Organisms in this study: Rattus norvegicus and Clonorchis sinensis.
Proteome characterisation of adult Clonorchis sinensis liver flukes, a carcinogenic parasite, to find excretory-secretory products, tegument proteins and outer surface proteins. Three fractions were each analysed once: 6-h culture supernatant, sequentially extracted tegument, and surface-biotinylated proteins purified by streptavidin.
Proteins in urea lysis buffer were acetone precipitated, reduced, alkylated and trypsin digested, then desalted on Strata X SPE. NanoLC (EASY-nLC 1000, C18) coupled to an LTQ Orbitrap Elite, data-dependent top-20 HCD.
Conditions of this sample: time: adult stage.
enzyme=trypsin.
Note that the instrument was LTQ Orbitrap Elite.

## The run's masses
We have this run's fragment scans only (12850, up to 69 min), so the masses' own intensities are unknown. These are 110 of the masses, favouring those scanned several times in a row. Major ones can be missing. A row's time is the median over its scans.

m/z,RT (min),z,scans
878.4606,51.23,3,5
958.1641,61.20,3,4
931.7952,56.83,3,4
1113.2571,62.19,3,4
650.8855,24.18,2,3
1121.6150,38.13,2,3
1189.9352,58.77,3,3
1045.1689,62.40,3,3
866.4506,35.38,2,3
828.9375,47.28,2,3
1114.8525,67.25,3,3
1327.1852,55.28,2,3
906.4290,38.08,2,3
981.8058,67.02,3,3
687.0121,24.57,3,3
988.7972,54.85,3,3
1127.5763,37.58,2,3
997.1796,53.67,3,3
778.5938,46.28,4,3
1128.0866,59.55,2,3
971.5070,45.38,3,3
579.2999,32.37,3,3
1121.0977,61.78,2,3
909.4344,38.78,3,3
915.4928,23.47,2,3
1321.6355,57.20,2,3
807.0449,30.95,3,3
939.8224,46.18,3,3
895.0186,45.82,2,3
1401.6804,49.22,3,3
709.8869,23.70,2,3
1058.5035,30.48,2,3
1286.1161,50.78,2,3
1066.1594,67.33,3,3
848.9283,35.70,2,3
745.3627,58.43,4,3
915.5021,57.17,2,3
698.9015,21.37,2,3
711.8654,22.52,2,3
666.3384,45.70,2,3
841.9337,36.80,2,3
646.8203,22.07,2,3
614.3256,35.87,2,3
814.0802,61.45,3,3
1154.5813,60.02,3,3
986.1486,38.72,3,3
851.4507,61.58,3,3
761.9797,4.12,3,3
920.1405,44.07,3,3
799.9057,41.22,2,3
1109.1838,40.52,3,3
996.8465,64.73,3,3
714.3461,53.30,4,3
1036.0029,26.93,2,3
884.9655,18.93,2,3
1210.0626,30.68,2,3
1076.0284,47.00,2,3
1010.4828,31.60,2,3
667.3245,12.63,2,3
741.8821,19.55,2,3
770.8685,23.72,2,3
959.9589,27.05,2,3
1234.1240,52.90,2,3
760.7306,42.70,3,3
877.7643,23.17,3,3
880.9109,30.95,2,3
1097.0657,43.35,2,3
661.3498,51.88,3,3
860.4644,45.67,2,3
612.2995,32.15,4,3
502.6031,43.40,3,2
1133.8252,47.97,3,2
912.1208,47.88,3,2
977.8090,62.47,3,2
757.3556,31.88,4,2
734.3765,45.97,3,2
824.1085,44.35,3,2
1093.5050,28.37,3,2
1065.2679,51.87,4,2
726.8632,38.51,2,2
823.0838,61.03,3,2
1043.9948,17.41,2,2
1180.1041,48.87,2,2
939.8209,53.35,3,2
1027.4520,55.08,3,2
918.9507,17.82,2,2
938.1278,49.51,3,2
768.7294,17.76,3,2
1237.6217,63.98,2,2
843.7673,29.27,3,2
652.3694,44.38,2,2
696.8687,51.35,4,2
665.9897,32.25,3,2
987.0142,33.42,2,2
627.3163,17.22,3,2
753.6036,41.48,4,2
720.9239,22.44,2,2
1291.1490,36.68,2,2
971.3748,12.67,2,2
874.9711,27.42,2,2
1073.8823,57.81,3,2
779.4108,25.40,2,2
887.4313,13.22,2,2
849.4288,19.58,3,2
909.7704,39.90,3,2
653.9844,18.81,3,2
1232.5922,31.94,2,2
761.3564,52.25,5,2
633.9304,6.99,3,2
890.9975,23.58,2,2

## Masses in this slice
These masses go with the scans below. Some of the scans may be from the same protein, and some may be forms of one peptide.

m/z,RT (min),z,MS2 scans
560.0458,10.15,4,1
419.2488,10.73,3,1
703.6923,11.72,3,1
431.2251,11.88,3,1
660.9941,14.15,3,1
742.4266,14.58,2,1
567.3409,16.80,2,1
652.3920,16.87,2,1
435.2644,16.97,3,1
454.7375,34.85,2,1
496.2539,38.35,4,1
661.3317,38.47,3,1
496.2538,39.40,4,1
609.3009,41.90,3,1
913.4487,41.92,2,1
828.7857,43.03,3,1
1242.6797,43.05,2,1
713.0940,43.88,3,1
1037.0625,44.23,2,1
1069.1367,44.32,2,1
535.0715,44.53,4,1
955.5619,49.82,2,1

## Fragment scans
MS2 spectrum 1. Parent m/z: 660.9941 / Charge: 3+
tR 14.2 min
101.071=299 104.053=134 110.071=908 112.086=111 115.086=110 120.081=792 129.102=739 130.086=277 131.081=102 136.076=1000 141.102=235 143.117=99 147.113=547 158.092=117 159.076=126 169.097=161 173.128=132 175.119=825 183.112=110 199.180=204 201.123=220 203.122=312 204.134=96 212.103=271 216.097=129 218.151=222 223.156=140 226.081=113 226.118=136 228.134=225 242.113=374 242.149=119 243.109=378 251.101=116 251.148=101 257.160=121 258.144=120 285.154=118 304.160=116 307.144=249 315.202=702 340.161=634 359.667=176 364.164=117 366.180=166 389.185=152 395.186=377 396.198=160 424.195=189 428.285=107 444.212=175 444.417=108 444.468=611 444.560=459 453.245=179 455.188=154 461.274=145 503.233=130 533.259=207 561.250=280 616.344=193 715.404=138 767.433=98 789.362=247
Fragment assignments:
- 101.071: imm(Q)
- 110.071: imm(H)
- 120.081: imm(F)
- 129.102: y1-H2O
- 130.086: y1-NH3
- 131.081: a2
- 136.076: imm(Y)
- 147.113: y1
- 159.076: b2
- 201.123: y2-NH3
- 218.151: y2
- 315.202: y3
- 340.161: int PNQ
- 395.186: b7^2+
- 396.198: a4
- 424.195: b4
- 428.285: y4
- 453.245: int PNQI
- 455.188: int DPNQ
- 503.233: int HHID
- 533.259: a5
- 561.250: b5
- 767.433: y7
- 789.362: b7
Likeliest peptide: ASQHHIDYFDPNQIPAK (prob. 99%)
Source protein: Uncharacterized protein (CSKR_202745, A0A8T1M1D2)

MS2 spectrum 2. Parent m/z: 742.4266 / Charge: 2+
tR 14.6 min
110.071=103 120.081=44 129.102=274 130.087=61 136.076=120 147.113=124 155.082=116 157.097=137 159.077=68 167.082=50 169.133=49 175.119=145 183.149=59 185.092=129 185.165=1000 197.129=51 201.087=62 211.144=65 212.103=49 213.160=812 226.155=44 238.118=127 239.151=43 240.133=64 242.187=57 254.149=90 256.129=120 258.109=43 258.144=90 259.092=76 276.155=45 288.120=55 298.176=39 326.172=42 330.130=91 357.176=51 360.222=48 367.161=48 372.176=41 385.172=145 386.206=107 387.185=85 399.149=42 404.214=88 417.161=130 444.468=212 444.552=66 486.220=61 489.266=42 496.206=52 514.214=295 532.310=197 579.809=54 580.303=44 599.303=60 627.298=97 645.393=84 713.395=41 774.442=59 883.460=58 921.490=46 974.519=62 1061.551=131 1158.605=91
Fragment assignments:
- 129.102: y1-H2O
- 130.087: y1-NH3
- 147.113: y1
- 157.097: int PS-CO
- 159.077: int SA
- 167.082: int PS-H2O
- 183.149: int LP-CO
- 185.092: int PS
- 185.165: a2
- 201.087: int AE
- 211.144: int LP
- 213.160: b2
- 238.118: int PSA-H2O
- 242.187: int IK
- 256.129: int PSA
- 258.109: int QE
- 258.144: y2-H2O
- 259.092: int EE
- 276.155: y2
- 288.120: int SAE
- 298.176: int LPS
- 330.130: int AEE
- 372.176: int EEI
- 385.172: int PSAE
- 386.206: y3-H2O
- 387.185: y3-NH3
- 404.214: y3
- 417.161: int SAEE
- 514.214: int PSAEE
- 532.310: y4
- 579.809: y10^2+
- 627.298: int PSAEEI
- 645.393: y5
- 774.442: y6
- 974.519: y8
- 1061.551: y9
- 1158.605: y10
Likeliest peptide: IVLPSAEEIKQEK (prob. 99%)
Source protein: WH2 domain-containing protein (CLF_102101, G7Y7A7)

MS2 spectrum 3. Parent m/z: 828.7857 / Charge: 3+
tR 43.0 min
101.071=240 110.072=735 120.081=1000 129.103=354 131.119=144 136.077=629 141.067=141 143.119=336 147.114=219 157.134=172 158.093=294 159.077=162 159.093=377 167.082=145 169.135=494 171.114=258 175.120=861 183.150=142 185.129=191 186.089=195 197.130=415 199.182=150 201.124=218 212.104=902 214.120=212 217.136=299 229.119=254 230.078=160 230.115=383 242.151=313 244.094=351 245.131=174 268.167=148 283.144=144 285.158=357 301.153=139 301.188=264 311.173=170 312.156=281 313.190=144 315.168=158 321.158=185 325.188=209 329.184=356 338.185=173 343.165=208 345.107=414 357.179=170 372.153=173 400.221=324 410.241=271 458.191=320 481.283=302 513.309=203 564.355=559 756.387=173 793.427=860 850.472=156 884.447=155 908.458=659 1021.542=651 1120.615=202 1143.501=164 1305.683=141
Fragment assignments:
- 101.071: imm(Q)
- 136.077: imm(Y)
- 141.067: b2-H2O
- 143.119: int AV-CO
- 157.134: int AL-CO
- 158.093: y1-NH3
- 159.077: b2
- 169.135: int PV-CO
- 171.114: int AV
- 175.120: y1
- 185.129: int AL
- 186.089: int NA
- 197.130: int PV
- 201.124: int ID-CO
- 212.104: b3-H2O
- 214.120: int VN
- 229.119: int ID
- 230.078: int DGG
- 230.115: b3
- 242.151: int LQ
- 244.094: int QD
- 285.158: int VNA
- 301.188: a4
- 311.173: b4-H2O
- 313.190: int ALQ
- 321.158: y2-NH3
- 325.188: int QPV
- 329.184: b4
- 338.185: y2
- 343.165: int IDGG
- 345.107: int DGGD
- 357.179: int LQD
- 372.153: int QDQ
- 400.221: b5
- 410.241: int PVVN
- 481.283: int PVVNA
- 513.309: b6
- 564.355: y4
- 756.387: b8
- 793.427: y7
- 884.447: b9
- 908.458: y8
- 1021.542: y9
- 1120.615: y10
- 1305.683: y12
Likeliest peptide: ASAVALQDQPVVNAVIDGGDIIYR (prob. 99%)
Source protein: Dihydrolipoyllysine-residue succinyltransferase component of 2-oxoglutarate dehydrogenase complex, mitochondrial (CSKR_100793, A0A3R7G5K9)

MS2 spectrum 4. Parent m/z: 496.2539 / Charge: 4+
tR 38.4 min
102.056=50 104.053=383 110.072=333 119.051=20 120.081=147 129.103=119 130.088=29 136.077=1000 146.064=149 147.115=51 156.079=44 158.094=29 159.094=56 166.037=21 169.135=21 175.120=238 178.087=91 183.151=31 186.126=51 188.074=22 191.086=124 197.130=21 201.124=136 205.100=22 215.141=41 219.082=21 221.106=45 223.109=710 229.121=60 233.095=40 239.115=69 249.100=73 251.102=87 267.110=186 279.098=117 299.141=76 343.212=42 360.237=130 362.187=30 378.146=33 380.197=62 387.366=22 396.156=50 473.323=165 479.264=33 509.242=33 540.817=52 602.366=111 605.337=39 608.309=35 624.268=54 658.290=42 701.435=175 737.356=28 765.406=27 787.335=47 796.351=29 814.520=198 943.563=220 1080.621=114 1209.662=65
Fragment assignments:
- 102.056: imm(E)
- 104.053: imm(M)
- 110.072: imm(H)
- 136.077: imm(Y)
- 158.094: y1-NH3
- 175.120: y1
- 186.126: int GK
- 191.086: a2
- 201.124: int DI-CO
- 219.082: b2
- 223.109: int SY-CO
- 229.121: int DI
- 233.095: int SY-H2O
- 239.115: int EH-CO
- 249.100: int EH-H2O
- 251.102: int SY
- 267.110: int EH
- 279.098: int YD
- 343.212: y3-NH3
- 360.237: y3
- 362.187: int IEH-H2O
- 378.146: int EHE-H2O
- 380.197: int IEH
- 396.156: int EHE
- 473.323: y4
- 479.264: int HEIV
- 509.242: int IEHE
- 540.817: y9^2+
- 602.366: y5
- 605.337: y10^2+
- 701.435: y6
- 814.520: y7
- 943.563: y8
- 1080.621: y9
- 1209.662: y10
Likeliest peptide: MSYYDIEHEIVELGKR (prob. 99%)
Source protein: Dihydrolipoyllysine-residue succinyltransferase component of 2-oxoglutarate dehydrogenase complex, mitochondrial (CSKR_100793, A0A3R7G5K9)

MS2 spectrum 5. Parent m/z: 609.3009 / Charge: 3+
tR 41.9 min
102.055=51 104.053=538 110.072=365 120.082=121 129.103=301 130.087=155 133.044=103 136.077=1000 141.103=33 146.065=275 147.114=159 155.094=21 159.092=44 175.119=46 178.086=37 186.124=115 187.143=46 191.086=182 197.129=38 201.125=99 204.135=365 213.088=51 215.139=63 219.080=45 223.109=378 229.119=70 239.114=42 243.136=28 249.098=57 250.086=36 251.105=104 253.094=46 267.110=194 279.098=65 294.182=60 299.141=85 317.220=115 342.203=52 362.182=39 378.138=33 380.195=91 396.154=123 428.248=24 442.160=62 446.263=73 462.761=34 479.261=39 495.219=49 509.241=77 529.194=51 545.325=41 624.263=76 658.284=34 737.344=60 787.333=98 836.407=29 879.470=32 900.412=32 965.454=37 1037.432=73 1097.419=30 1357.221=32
Compared with scan 4, this peptide measures about 156.11 Da lighter. The peaks in common include that scan's b2. Moved by the same mass, divided by the ion's charge: scan 4's y3 to 204.135 (y2 here), y4 to 317.220 (y3 here), y5 to 446.263 (y4 here), y6 to 545.325 (y5 here), y9^2+ to 462.761 (y8^2+ here).
Fragment assignments:
- 102.055: imm(E)
- 104.053: imm(M)
- 110.072: imm(H)
- 129.103: y1-H2O
- 130.087: y1-NH3
- 136.077: imm(Y)
- 147.114: y1
- 186.124: y2-H2O
- 191.086: a2
- 201.125: int DI-CO
- 204.135: y2
- 215.139: int IE-CO
- 219.080: b2
- 223.109: int SY-CO
- 229.119: int DI
- 239.114: int EH-CO
- 243.136: int IE
- 249.098: int EH-H2O
- 251.105: int SY
- 267.110: int EH
- 279.098: int YD
- 317.220: y3
- 342.203: int EIV
- 362.182: int IEH-H2O
- 380.195: int IEH
- 396.154: int EHE
- 428.248: y4-H2O
- 442.160: int YYD
- 446.263: y4
- 462.761: y8^2+
- 479.261: int HEIV
- 495.219: int DIEH
- 509.241: int IEHE
- 529.194: int SYYD
- 545.325: y5
Likeliest peptide: MSYYDIEHEIVELGK (prob. 99%)
Source protein: Dihydrolipoyllysine-residue succinyltransferase component of 2-oxoglutarate dehydrogenase complex, mitochondrial (CSKR_100793, A0A3R7G5K9)

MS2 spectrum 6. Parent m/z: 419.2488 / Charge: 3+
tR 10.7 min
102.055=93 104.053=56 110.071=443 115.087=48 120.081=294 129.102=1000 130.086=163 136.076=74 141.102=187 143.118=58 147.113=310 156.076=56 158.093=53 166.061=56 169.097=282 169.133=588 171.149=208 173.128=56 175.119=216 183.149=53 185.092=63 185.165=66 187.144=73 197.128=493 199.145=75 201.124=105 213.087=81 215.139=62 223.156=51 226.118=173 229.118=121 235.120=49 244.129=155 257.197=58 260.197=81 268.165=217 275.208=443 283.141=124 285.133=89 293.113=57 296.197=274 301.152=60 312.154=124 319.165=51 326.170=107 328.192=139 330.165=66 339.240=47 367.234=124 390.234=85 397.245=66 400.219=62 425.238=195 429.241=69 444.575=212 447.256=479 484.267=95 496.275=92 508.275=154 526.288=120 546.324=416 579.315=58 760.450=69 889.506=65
Fragment assignments:
- 102.055: imm(E)
- 129.102: y1-H2O
- 130.086: y1-NH3
- 141.102: a2
- 147.113: y1
- 169.097: b2
- 257.197: y2-H2O
- 268.165: b3
- 275.208: y2
- 296.197: int PVV
- 301.152: int GDK
- 312.154: int VET-H2O
- 330.165: int VET
- 339.240: a4
- 367.234: b4
- 390.234: y3
- 400.219: int VGDK
- 425.238: int PVVE
- 429.241: y4-H2O
- 447.256: y4
- 496.275: b5
- 526.288: int PVVET
- 546.324: y5
- 579.315: b6-H2O
- 760.450: y7
- 889.506: y8
Likeliest peptide: APVVETIVGDKK (prob. 99%)
Source protein: Dihydrolipoyllysine-residue succinyltransferase component of 2-oxoglutarate dehydrogenase complex, mitochondrial (CSKR_100793, A0A3R7G5K9)

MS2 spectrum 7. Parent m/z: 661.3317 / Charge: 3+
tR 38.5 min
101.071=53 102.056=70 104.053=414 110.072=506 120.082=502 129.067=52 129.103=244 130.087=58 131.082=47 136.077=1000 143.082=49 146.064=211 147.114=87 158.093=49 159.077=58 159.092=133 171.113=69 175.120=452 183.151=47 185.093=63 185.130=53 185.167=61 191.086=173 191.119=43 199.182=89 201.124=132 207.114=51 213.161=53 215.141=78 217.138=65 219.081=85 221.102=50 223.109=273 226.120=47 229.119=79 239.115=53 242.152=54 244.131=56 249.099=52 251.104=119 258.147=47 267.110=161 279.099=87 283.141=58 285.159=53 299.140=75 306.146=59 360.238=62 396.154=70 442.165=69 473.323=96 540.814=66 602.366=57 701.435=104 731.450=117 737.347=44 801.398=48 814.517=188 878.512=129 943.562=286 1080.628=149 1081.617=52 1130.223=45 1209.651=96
Same neutral mass as scan 4, in a different charge state and at about the same time. Recurring here: scan 4's y3, y4, y5, y6, y7, y8, y9 and y9^2+.
Fragment assignments:
- 102.056: imm(E)
- 104.053: imm(M)
- 110.072: imm(H)
- 136.077: imm(Y)
- 158.093: y1-NH3
- 171.113: int LG
- 175.120: y1
- 185.167: int IV-CO
- 191.086: a2
- 201.124: int DI-CO
- 213.161: int IV
- 219.081: b2
- 223.109: int SY-CO
- 229.119: int DI
- 239.115: int EH-CO
- 249.099: int EH-H2O
- 251.104: int SY
- 267.110: int EH
- 279.099: int YD
- 360.238: y3
- 396.154: int EHE
- 442.165: int YYD
- 473.323: y4
- 540.814: y9^2+
- 602.366: y5
- 701.435: y6
- 814.517: y7
- 943.562: y8
- 1080.628: y9
Likeliest peptide: MSYYDIEHEIVELGKR (prob. 99%)
Source protein: Dihydrolipoyllysine-residue succinyltransferase component of 2-oxoglutarate dehydrogenase complex, mitochondrial (CSKR_100793, A0A3R7G5K9)

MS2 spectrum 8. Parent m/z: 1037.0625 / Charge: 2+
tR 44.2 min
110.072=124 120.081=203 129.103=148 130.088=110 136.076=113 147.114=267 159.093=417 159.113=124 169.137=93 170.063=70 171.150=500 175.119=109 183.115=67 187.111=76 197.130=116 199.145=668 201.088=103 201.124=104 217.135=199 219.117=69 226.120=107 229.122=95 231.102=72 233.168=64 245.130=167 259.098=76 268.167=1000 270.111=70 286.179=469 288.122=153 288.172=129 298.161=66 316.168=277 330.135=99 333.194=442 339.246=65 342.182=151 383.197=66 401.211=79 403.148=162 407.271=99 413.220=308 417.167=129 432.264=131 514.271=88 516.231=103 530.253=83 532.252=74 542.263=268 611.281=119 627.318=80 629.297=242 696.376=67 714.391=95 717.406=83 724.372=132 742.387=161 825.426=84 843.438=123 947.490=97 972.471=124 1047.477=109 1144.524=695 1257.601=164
Fragment assignments:
- 120.081: imm(F)
- 129.103: y1-H2O
- 130.088: y1-NH3
- 147.114: y1
- 159.093: imm(W)
- 169.137: int VP-CO
- 171.150: a2
- 183.115: int SI-H2O
- 197.130: int VP
- 199.145: b2
- 201.088: int AE
- 201.124: int SI
- 217.135: int PF-CO
- 229.122: int DI
- 245.130: int PF
- 268.167: b3-H2O
- 270.111: int AES-H2O
- 286.179: b3
- 288.122: int AES
- 316.168: y2-NH3
- 333.194: y2
- 342.182: int PPF
- 403.148: int TEGD
- 413.220: int PPFA
- 432.264: y3
- 514.271: int DIVW
- 542.263: int PPFAE
- 629.297: int PPFAES
- 947.490: y8
Likeliest peptide: VVSVPPFAESITEGDIVWK (prob. 90%)
Source protein: Dihydrolipoyllysine-residue succinyltransferase component of 2-oxoglutarate dehydrogenase complex, mitochondrial (CSKR_100793, A0A3R7G5K9)

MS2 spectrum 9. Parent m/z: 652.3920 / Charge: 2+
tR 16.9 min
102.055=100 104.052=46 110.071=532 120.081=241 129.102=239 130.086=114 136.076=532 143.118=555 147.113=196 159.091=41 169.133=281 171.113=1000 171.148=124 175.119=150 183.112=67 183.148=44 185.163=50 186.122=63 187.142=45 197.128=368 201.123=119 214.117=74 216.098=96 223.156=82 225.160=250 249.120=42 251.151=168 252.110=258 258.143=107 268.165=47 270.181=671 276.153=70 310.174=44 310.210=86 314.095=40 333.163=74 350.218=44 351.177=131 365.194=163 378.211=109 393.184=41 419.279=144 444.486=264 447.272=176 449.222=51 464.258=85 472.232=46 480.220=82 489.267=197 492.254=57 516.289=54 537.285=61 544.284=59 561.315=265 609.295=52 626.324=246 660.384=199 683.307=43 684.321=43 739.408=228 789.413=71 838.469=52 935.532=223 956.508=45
Fragment assignments:
- 102.055: imm(E)
- 110.071: imm(H)
- 129.102: y1-H2O
- 130.086: y1-NH3
- 143.118: a2
- 147.113: y1
- 169.133: int VP-CO
- 171.113: b2
- 186.122: int NV-CO
- 197.128: int VP
- 214.117: int NV
- 223.156: int LH-CO
- 251.151: int LH
- 252.110: int HN
- 258.143: y2-H2O
- 270.181: b3
- 276.153: y2
- 310.210: int PVL
- 350.218: int VLH
- 351.177: int HNV
- 365.194: int LHN
- 447.272: int PVLH
- 464.258: int VLHN
- 480.220: int HNVE
- 489.267: y4
- 561.315: int PVLHN
- 609.295: y5-NH3
- 626.324: y5
- 660.384: int PVLHNV
- 739.408: y6
- 838.469: y7
- 935.532: y8
Likeliest peptide: GLVVPVLHNVEK (prob. 99%)
Source protein: Dihydrolipoyllysine-residue succinyltransferase component of 2-oxoglutarate dehydrogenase complex, mitochondrial (CSKR_100793, A0A3R7G5K9)

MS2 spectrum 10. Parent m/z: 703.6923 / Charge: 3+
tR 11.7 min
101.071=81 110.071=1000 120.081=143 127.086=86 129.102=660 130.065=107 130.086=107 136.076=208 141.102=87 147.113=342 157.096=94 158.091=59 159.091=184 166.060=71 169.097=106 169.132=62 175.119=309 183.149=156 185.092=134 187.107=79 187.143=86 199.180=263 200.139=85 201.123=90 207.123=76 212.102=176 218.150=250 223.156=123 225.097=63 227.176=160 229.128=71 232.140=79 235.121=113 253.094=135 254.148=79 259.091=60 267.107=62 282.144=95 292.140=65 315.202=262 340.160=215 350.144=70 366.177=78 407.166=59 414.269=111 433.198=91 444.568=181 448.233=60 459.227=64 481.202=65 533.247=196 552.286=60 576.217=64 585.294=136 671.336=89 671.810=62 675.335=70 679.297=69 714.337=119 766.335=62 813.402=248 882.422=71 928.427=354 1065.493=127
Relative to scan 1, the neutral mass is about 128.09 Da heavier. The peaks in common include scan 1's y1, y2 and y3. Shifted by that mass: that scan's b4 to 552.286 (b5 here).
Fragment assignments:
- 101.071: imm(Q)
- 110.071: imm(H)
- 120.081: imm(F)
- 129.102: y1-H2O
- 130.086: y1-NH3
- 136.076: imm(Y)
- 147.113: y1
- 200.139: b2
- 201.123: y2-NH3
- 218.150: y2
- 315.202: y3
- 340.160: int PNQ
- 366.177: int HID
- 552.286: b5
- 671.336: b6-H2O
- 671.810: b11^2+
Likeliest peptide: KASQHHIDYFDPNQIPAK (prob. 90%)
Source protein: Uncharacterized protein (CSKR_202745, A0A8T1M1D2)

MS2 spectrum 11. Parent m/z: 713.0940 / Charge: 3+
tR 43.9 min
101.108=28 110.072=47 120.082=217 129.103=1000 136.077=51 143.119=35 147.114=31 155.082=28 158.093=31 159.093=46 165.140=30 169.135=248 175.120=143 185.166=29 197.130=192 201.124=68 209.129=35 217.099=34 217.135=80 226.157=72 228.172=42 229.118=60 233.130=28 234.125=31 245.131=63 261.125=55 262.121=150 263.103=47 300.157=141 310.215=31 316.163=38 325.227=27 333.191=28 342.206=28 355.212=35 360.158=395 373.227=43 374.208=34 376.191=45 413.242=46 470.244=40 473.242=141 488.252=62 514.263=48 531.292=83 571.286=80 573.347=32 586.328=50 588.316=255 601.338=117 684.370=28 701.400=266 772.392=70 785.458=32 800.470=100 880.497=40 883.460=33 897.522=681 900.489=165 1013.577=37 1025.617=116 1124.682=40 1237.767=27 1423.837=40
Fragment assignments:
- 101.108: a1
- 120.082: imm(F)
- 155.082: int GP
- 158.093: y1-NH3
- 169.135: int PV-CO
- 175.120: y1
- 197.130: int PV
- 201.124: int DI-CO
- 209.129: b2-NH3
- 217.135: int PF-CO
- 226.157: b2
- 228.172: int VK
- 229.118: int DI
- 245.131: int PF
- 263.103: int FD
- 300.157: int IAD
- 310.215: int PVI
- 316.163: y3-NH3
- 325.227: int VKP
- 333.191: y3
- 342.206: int DII
- 355.212: b3-H2O
- 360.158: int PFD
- 373.227: b3
- 376.191: int FDI
- 413.242: int DIIA
- 470.244: b4-H2O
- 473.242: int PFDI
- 488.252: b4
- 514.263: y5-NH3
- 531.292: y5
- 571.286: y6-NH3
- 573.347: a5
- 586.328: int PFDII
- 588.316: y6
- 601.338: b5
- 684.370: y7-NH3
- 701.400: y7
- 785.458: b7
- 800.470: y8
- 880.497: y9-NH3
- 883.460: b8-NH3
- 897.522: y9
- 900.489: b8
- 1013.577: b9
- 1025.617: y10
- 1124.682: y11
- 1237.767: y12
- 1423.837: y14
Likeliest peptide: KPFDIIADLVKPVIGPTSAR (prob. 99%)
Source protein: Uncharacterized protein (CLF_101492, G7Y5V8)

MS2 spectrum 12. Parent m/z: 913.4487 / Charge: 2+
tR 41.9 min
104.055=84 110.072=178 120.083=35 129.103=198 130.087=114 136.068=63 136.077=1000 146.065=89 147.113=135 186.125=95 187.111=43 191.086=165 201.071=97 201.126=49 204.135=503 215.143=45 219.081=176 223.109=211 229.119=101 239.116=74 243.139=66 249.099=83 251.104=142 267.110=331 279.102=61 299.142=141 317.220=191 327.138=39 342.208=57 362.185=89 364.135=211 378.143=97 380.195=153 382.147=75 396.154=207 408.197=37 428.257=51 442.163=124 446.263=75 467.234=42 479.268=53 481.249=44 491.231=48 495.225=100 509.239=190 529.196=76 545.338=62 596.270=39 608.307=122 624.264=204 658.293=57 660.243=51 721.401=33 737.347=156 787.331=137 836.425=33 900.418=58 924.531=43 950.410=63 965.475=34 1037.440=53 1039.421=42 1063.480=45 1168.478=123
Same neutral mass as scan 5, in a different charge state and at about the same time. The peaks in common include scan 5's b2, y1, y2, y3, y4 and y5.
Fragment assignments:
- 104.055: imm(M)
- 110.072: imm(H)
- 129.103: y1-H2O
- 130.087: y1-NH3
- 136.077: imm(Y)
- 147.113: y1
- 186.125: y2-H2O
- 187.111: y2-NH3
- 191.086: a2
- 201.071: b2-H2O
- 201.126: int DI-CO
- 204.135: y2
- 219.081: b2
- 223.109: int SY-CO
- 229.119: int DI
- 239.116: int EH-CO
- 249.099: int EH-H2O
- 251.104: int SY
- 267.110: int EH
- 299.142: int YY-CO
- 317.220: y3
- 327.138: int YY
- 362.185: int IEH-H2O
- 364.135: b3-H2O
- 378.143: int EHE-H2O
- 380.195: int IEH
- 382.147: b3
- 396.154: int EHE
- 428.257: y4-H2O
- 442.163: int YYD
- 446.263: y4
- 479.268: int HEIV
- 495.225: int DIEH
- 509.239: int IEHE
- 529.196: int SYYD
- 545.338: y5
- 660.243: b5
- 924.531: y8
- 1039.421: b8
- 1168.478: b9
Likeliest peptide: MSYYDIEHEIVELGK (prob. 99%)
Source protein: Dihydrolipoyllysine-residue succinyltransferase component of 2-oxoglutarate dehydrogenase complex, mitochondrial (CSKR_100793, A0A3R7G5K9)

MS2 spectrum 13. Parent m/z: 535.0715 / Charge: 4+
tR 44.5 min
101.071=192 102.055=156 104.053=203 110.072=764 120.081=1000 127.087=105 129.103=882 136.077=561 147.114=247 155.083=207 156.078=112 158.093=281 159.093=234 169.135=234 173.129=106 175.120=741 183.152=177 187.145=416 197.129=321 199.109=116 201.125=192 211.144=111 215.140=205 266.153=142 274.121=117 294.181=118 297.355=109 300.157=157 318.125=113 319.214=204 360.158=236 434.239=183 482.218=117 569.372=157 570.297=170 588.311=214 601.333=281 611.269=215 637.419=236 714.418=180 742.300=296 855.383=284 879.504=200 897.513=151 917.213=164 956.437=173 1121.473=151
Same neutral mass as scan 11, at another charge. Recurring here: scan 11's b5, y1, y6 and y9.
Fragment assignments:
- 120.081: imm(F)
- 158.093: y1-NH3
- 175.120: y1
- 266.153: y5^2+
- 300.157: int IAD
- 360.158: int PFD
- 434.239: y4
- 570.297: y6-H2O
- 588.311: y6
- 601.333: b5
- 714.418: b6
- 879.504: y9-H2O
- 897.513: y9
Likeliest peptide: KPFDIIADLVKPVIGPTSAR (prob. 90%)
Source protein: Uncharacterized protein (CLF_101492, G7Y5V8)

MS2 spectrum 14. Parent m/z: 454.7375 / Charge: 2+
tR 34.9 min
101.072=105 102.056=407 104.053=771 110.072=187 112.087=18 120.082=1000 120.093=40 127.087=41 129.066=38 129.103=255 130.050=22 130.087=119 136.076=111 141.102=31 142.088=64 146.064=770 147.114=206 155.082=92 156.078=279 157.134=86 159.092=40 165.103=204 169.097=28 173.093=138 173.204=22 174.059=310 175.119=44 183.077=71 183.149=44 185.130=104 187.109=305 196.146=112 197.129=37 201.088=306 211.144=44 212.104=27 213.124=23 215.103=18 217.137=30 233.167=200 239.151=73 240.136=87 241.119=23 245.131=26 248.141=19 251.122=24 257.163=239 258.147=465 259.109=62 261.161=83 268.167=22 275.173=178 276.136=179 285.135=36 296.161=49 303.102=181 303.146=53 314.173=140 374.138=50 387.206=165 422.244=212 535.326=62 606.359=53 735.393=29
Fragment assignments:
- 101.072: imm(Q)
- 102.056: imm(E)
- 104.053: imm(M)
- 120.082: imm(F)
- 129.103: y1-H2O
- 130.087: y1-NH3
- 146.064: a1
- 147.114: y1
- 157.134: int AL-CO
- 173.093: int EA-CO
- 174.059: b1
- 183.077: int EA-H2O
- 185.130: int AL
- 201.088: int EA
- 233.167: int LF-CO
- 248.141: int FQ-CO
- 257.163: y2-H2O
- 258.147: y2-NH3
- 261.161: int LF
- 268.167: y4^2+
- 275.173: y2
- 276.136: int FQ
- 296.161: int EAL-H2O
- 303.102: b2
- 314.173: int EAL
- 374.138: b3
- 422.244: y3
- 535.326: y4
- 606.359: y5
Likeliest peptide: [Acetyl]-MEALFQK (prob. 99%)
Source protein: Uncharacterized protein (CSKR_202745, A0A8T1M1D2)

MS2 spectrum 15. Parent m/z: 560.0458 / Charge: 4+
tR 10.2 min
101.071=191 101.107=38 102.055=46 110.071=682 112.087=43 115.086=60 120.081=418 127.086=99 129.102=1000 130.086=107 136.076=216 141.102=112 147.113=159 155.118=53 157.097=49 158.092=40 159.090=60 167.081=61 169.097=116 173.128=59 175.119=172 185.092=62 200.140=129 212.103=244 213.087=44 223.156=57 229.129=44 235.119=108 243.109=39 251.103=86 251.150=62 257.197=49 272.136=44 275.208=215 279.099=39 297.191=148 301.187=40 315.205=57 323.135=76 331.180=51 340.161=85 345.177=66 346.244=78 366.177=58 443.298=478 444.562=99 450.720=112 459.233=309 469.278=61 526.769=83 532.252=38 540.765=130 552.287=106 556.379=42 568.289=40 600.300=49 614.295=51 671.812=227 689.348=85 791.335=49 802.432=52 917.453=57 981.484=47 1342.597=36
Compared with scan 10, this peptide measures about 128.10 Da heavier. Recurring here: that scan's b2, b5, b11^2+ and y1. Moved by the same mass: that scan's y2 to 346.244 (y3 here), y3 to 443.298 (y4 here).
Fragment assignments:
- 101.071: imm(Q)
- 101.107: a1
- 110.071: imm(H)
- 120.081: imm(F)
- 129.102: y1-H2O
- 130.086: y1-NH3
- 136.076: imm(Y)
- 141.102: int PA-CO
- 147.113: y1
- 169.097: int PA
- 185.092: int DP-CO
- 200.140: b2
- 212.103: int PN
- 213.087: int DP
- 223.156: int HI-CO
- 243.109: int NQ
- 251.103: int DY-CO
- 251.150: int HI
- 257.197: y2-H2O
- 275.208: y2
- 279.099: int DY
- 297.191: int PAK
- 340.161: int PNQ
- 345.177: b6^2+
- 346.244: y3
- 366.177: int HID
- 443.298: y4
- 450.720: b8-NH3^2+
- 459.233: b8^2+
- 532.252: b9-NH3^2+
- 540.765: b9^2+
- 552.287: b5
- 556.379: y5
- 614.295: b10^2+
- 671.812: b11^2+
- 689.348: b6
- 802.432: b7
- 917.453: b8
Likeliest peptide: KASQHHIDYFDPNQIPAKK (prob. 99%)
Source protein: Uncharacterized protein (CSKR_202745, A0A8T1M1D2)

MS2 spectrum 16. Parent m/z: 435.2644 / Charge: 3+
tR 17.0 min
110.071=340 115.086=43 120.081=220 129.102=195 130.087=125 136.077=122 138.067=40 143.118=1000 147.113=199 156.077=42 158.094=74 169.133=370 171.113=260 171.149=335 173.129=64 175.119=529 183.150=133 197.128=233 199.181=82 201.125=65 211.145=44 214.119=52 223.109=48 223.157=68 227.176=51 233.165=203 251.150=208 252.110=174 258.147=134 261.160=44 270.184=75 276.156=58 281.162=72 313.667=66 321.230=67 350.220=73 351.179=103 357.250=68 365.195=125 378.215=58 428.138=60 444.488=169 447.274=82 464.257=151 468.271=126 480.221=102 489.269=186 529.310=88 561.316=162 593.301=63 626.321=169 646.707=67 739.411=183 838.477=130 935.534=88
Same neutral mass as scan 9, at another charge and at about the same time. The peaks in common include that scan's b3, y1, y2, y4, y5, y6, y7 and y8.
Fragment assignments:
- 110.071: imm(H)
- 129.102: y1-H2O
- 130.087: y1-NH3
- 143.118: a2
- 147.113: y1
- 171.113: b2
- 258.147: y2-H2O
- 270.184: b3
- 276.156: y2
- 313.667: y5^2+
- 350.220: int VLH
- 351.179: int HNV
- 365.195: int LHN
- 447.274: int PVLH
- 468.271: y8^2+
- 480.221: int HNVE
- 489.269: y4
- 561.316: int PVLHN
- 626.321: y5
- 739.411: y6
- 838.477: y7
- 935.534: y8
Likeliest peptide: GLVVPVLHNVEK (prob. 99%)
Source protein: Dihydrolipoyllysine-residue succinyltransferase component of 2-oxoglutarate dehydrogenase complex, mitochondrial (CSKR_100793, A0A3R7G5K9)

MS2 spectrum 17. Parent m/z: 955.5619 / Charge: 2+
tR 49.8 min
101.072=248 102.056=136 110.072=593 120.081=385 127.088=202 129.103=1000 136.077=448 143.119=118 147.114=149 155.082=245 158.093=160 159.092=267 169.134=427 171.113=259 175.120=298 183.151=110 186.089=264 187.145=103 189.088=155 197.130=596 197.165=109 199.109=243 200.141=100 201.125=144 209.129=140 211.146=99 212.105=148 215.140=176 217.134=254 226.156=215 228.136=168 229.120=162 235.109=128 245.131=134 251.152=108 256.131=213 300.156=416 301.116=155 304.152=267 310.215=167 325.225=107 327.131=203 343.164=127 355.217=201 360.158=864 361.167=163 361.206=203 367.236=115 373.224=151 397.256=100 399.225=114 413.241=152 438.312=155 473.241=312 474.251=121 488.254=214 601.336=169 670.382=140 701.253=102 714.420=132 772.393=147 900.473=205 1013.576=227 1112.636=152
Relative to scan 13, this peptide measures about 227.15 Da lighter. The peaks in common include that scan's b5 and b6. Shifted by that mass: that scan's y6 to 361.167 (y4 here).
Fragment assignments:
- 120.081: imm(F)
- 189.088: y2-H2O
- 209.129: b2-NH3
- 226.156: b2
- 256.131: int GPT
- 300.156: int IAD
- 304.152: y3
- 310.215: int PVI
- 325.225: int VKP
- 343.164: y4-H2O
- 355.217: b3-H2O
- 360.158: int PFD
- 361.167: y4
- 367.236: int PVIG
- 373.224: b3
- 399.225: int ADLV
- 413.241: int DIIA
- 438.312: int LVKP
- 473.241: int PFDI
- 474.251: y5
- 488.254: b4
- 601.336: b5
- 670.382: y7
- 714.420: b6
- 900.473: b8
- 1013.576: b9
- 1112.636: b10
Likeliest peptide: KPFDIIADLVKPVIGPTS (prob. 99%)
Source protein: Uncharacterized protein (CLF_101492, G7Y5V8)

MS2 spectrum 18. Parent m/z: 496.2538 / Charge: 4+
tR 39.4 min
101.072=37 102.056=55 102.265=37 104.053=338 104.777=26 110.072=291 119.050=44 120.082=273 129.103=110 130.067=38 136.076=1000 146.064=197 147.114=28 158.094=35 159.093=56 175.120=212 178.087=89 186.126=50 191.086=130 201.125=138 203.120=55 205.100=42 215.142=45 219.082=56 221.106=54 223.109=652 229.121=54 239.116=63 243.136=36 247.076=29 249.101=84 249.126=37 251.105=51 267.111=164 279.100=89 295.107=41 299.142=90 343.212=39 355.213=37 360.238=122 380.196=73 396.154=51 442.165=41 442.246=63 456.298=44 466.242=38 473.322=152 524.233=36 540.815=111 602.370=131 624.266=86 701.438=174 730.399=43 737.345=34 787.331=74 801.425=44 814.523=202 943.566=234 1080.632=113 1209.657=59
Same precursor as scan 4. The peaks in common include scan 4's y4, y5, y6, y7, y8, y9, y9^2+ and y10.
Fragment assignments:
- 102.056: imm(E)
- 104.053: imm(M)
- 110.072: imm(H)
- 136.076: imm(Y)
- 158.094: y1-NH3
- 175.120: y1
- 186.126: int GK
- 191.086: a2
- 201.125: int DI-CO
- 215.142: int IE-CO
- 219.082: b2
- 223.109: int SY-CO
- 229.121: int DI
- 239.116: int EH-CO
- 243.136: int IE
- 249.101: int EH-H2O
- 251.105: int SY
- 267.111: int EH
- 279.100: int YD
- 343.212: y3-NH3
- 360.238: y3
- 380.196: int IEH
- 396.154: int EHE
- 442.165: int YYD
- 456.298: y4-NH3
- 473.322: y4
- 540.815: y9^2+
- 602.370: y5
- 701.438: y6
- 814.523: y7
- 943.566: y8
- 1080.632: y9
- 1209.657: y10
Likeliest peptide: MSYYDIEHEIVELGKR (prob. 99%)
Source protein: Dihydrolipoyllysine-residue succinyltransferase component of 2-oxoglutarate dehydrogenase complex, mitochondrial (CSKR_100793, A0A3R7G5K9)

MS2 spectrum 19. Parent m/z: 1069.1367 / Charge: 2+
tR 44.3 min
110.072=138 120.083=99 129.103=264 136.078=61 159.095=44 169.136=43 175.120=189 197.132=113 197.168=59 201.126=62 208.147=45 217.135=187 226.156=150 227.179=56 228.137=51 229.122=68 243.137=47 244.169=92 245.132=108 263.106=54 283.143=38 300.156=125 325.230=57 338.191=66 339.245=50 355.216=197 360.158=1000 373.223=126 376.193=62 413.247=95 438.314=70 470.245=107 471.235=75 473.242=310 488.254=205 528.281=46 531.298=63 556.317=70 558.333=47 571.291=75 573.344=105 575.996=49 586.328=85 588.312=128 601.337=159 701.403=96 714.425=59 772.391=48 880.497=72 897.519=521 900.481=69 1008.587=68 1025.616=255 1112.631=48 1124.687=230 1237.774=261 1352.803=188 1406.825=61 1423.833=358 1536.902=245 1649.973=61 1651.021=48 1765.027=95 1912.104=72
The same neutral mass as scan 11, at another charge and at about the same time. The peaks in common include that scan's y5, y6, y7, y9, y10, y11, y12 and y14.
Fragment assignments:
- 120.083: imm(F)
- 169.136: int PV-CO
- 175.120: y1
- 197.132: int PV
- 208.147: b2-H2O
- 226.156: b2
- 263.106: int FD
- 300.156: int IAD
- 355.216: b3-H2O
- 360.158: int PFD
- 373.223: b3
- 470.245: b4-H2O
- 473.242: int PFDI
- 488.254: b4
- 531.298: y5
- 571.291: y6-NH3
- 573.344: a5
- 586.328: int PFDII
- 588.312: y6
- 601.337: b5
- 701.403: y7
- 714.425: b6
- 880.497: y9-NH3
- 897.519: y9
- 900.481: b8
- 1008.587: y10-NH3
- 1025.616: y10
- 1112.631: b10
- 1124.687: y11
- 1237.774: y12
- 1352.803: y13
- 1406.825: y14-NH3
- 1423.833: y14
- 1536.902: y15
- 1765.027: y17
- 1912.104: y18
Likeliest peptide: KPFDIIADLVKPVIGPTSAR (prob. 99%)
Source protein: Uncharacterized protein (CLF_101492, G7Y5V8)

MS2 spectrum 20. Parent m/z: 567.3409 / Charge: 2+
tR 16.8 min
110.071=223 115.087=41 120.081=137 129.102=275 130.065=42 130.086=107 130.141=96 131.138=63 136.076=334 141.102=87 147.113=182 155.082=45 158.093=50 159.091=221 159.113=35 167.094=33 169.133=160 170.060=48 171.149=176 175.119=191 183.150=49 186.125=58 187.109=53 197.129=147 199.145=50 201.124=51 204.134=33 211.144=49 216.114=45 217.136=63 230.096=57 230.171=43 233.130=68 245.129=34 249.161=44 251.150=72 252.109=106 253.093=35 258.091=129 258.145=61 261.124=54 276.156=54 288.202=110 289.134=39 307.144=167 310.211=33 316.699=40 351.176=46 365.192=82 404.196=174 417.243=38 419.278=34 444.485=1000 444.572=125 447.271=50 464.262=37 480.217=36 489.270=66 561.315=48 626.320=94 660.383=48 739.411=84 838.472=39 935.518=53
Relative to scan 9, the neutral mass is about 170.10 Da lighter. Recurring here: scan 9's y1, y2, y4, y5, y6, y7 and y8.
Fragment assignments:
- 110.071: imm(H)
- 129.102: y1-H2O
- 130.086: y1-NH3
- 147.113: y1
- 171.149: a2
- 199.145: b2
- 258.145: y2-H2O
- 276.156: y2
- 489.270: y4
- 626.320: y5
- 739.411: y6
- 838.472: y7
- 935.518: y8
Likeliest peptide: VVPVLHNVEK (prob. 99%)
Source protein: Dihydrolipoyllysine-residue succinyltransferase component of 2-oxoglutarate dehydrogenase complex, mitochondrial (CSKR_100793, A0A3R7G5K9)

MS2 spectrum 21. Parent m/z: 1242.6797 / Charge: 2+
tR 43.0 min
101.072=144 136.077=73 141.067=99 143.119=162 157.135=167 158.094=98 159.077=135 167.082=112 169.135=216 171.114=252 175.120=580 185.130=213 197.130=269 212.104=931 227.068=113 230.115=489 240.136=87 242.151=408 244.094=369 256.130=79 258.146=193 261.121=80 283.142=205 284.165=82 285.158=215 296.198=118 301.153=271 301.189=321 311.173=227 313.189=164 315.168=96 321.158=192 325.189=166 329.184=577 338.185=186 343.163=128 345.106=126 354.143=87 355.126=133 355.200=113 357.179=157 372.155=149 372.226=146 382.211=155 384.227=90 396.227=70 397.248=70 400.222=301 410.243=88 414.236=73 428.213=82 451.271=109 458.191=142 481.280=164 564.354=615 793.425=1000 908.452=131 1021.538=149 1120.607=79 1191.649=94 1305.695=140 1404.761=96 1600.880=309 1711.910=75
Same neutral mass as scan 3, in a different charge state and at about the same time. Recurring here: that scan's y1, y2, y4, y7, y8, y9, y10 and y12.
Fragment assignments:
- 101.072: imm(Q)
- 136.077: imm(Y)
- 141.067: b2-H2O
- 143.119: int AV-CO
- 157.135: int AL-CO
- 158.094: y1-NH3
- 159.077: b2
- 169.135: int PV-CO
- 171.114: int AV
- 175.120: y1
- 185.130: int AL
- 197.130: int PV
- 212.104: b3-H2O
- 230.115: b3
- 240.136: int SAV-H2O
- 242.151: int LQ
- 244.094: int QD
- 258.146: int SAV
- 285.158: int VNA
- 296.198: int PVV
- 301.189: a4
- 311.173: b4-H2O
- 313.189: int ALQ
- 321.158: y2-NH3
- 325.189: int QPV
- 329.184: b4
- 338.185: y2
- 343.163: int IDGG
- 345.106: int DGGD
- 357.179: int LQD
- 372.155: int QDQ
- 372.226: a5
- 382.211: b5-H2O
- 384.227: int VVNA
- 400.222: b5
- 410.243: int PVVN
- 428.213: int ALQD
- 451.271: y3
- 481.280: int PVVNA
- 564.354: y4
- 793.425: y7
- 908.452: y8
- 1021.538: y9
- 1120.607: y10
- 1191.649: y11
- 1305.695: y12
- 1404.761: y13
- 1600.880: y15
- 1711.910: y16-NH3
Likeliest peptide: ASAVALQDQPVVNAVIDGGDIIYR (prob. 99%)
Source protein: Dihydrolipoyllysine-residue succinyltransferase component of 2-oxoglutarate dehydrogenase complex, mitochondrial (CSKR_100793, A0A3R7G5K9)

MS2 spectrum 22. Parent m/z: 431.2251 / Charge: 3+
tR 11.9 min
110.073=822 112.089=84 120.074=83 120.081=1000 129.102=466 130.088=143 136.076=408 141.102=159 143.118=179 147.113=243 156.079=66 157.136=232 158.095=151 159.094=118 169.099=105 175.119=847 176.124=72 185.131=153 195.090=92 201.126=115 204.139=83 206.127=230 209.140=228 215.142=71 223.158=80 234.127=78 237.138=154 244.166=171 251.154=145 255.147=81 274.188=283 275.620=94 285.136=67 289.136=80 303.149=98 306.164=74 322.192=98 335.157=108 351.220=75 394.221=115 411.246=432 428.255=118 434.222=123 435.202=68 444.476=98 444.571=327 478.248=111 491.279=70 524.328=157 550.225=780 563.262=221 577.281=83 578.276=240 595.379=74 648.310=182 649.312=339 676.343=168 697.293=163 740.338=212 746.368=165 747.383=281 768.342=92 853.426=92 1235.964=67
Fragment assignments: no ion series assigned
Likeliest peptide: unassigned

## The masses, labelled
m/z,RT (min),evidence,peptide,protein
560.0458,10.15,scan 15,KASQHHIDYFDPNQIPAKK,Uncharacterized protein (A0A8T1M1D2)
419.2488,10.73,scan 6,APVVETIVGDKK,"Dihydrolipoyllysine-residue succinyltransferase component of 2-oxoglutarate dehydrogenase complex, mitochondrial (A0A3R7G5K9)"
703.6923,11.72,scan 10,KASQHHIDYFDPNQIPAK,Uncharacterized protein (A0A8T1M1D2)
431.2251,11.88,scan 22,unassigned,-
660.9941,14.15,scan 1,ASQHHIDYFDPNQIPAK,Uncharacterized protein (A0A8T1M1D2)
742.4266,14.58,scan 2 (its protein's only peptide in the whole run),IVLPSAEEIKQEK,WH2 domain-containing protein (G7Y7A7) (rests on one peptide)
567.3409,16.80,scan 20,VVPVLHNVEK,"Dihydrolipoyllysine-residue succinyltransferase component of 2-oxoglutarate dehydrogenase complex, mitochondrial (A0A3R7G5K9)"
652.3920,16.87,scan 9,GLVVPVLHNVEK,"Dihydrolipoyllysine-residue succinyltransferase component of 2-oxoglutarate dehydrogenase complex, mitochondrial (A0A3R7G5K9)"
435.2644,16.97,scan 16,GLVVPVLHNVEK,"Dihydrolipoyllysine-residue succinyltransferase component of 2-oxoglutarate dehydrogenase complex, mitochondrial (A0A3R7G5K9)"
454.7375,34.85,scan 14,[Acetyl]-MEALFQK,Uncharacterized protein (A0A8T1M1D2)
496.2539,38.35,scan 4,MSYYDIEHEIVELGKR,"Dihydrolipoyllysine-residue succinyltransferase component of 2-oxoglutarate dehydrogenase complex, mitochondrial (A0A3R7G5K9)"
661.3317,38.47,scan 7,MSYYDIEHEIVELGKR,"Dihydrolipoyllysine-residue succinyltransferase component of 2-oxoglutarate dehydrogenase complex, mitochondrial (A0A3R7G5K9)"
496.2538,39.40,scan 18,MSYYDIEHEIVELGKR,"Dihydrolipoyllysine-residue succinyltransferase component of 2-oxoglutarate dehydrogenase complex, mitochondrial (A0A3R7G5K9)"
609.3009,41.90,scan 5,MSYYDIEHEIVELGK,"Dihydrolipoyllysine-residue succinyltransferase component of 2-oxoglutarate dehydrogenase complex, mitochondrial (A0A3R7G5K9)"
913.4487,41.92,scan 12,MSYYDIEHEIVELGK,"Dihydrolipoyllysine-residue succinyltransferase component of 2-oxoglutarate dehydrogenase complex, mitochondrial (A0A3R7G5K9)"
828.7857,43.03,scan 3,ASAVALQDQPVVNAVIDGGDIIYR,"Dihydrolipoyllysine-residue succinyltransferase component of 2-oxoglutarate dehydrogenase complex, mitochondrial (A0A3R7G5K9)"
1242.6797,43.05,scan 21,ASAVALQDQPVVNAVIDGGDIIYR,"Dihydrolipoyllysine-residue succinyltransferase component of 2-oxoglutarate dehydrogenase complex, mitochondrial (A0A3R7G5K9)"
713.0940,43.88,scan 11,KPFDIIADLVKPVIGPTSAR,Uncharacterized protein (G7Y5V8)
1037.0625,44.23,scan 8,VVSVPPFAESITEGDIVWK,"Dihydrolipoyllysine-residue succinyltransferase component of 2-oxoglutarate dehydrogenase complex, mitochondrial (A0A3R7G5K9)"
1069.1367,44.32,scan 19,KPFDIIADLVKPVIGPTSAR,Uncharacterized protein (G7Y5V8)
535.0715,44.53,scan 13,KPFDIIADLVKPVIGPTSAR,Uncharacterized protein (G7Y5V8)
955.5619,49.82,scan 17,KPFDIIADLVKPVIGPTS,Uncharacterized protein (G7Y5V8)

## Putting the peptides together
- Scans 1, 10, 14 and 15: 4 peptides of Uncharacterized protein (CSKR_202745, A0A8T1M1D2). These scans cover residues 1-7 and 70-88 of its 94 residues.
- Scans 3, 4, 5, 6, 7, 8, 9, 12, 16, 18, 20 and 21: 7 peptides of Dihydrolipoyllysine-residue succinyltransferase component of 2-oxoglutarate dehydrogenase complex, mitochondrial (CSKR_100793, A0A3R7G5K9). These scans cover residues 63-81, 165-176, 272-295 and 309-336 of its 436 residues.
- Scans 11, 13, 17 and 19: 2 peptides of Uncharacterized protein (CLF_101492, G7Y5V8). These scans cover residues 558-577 of its 654 residues.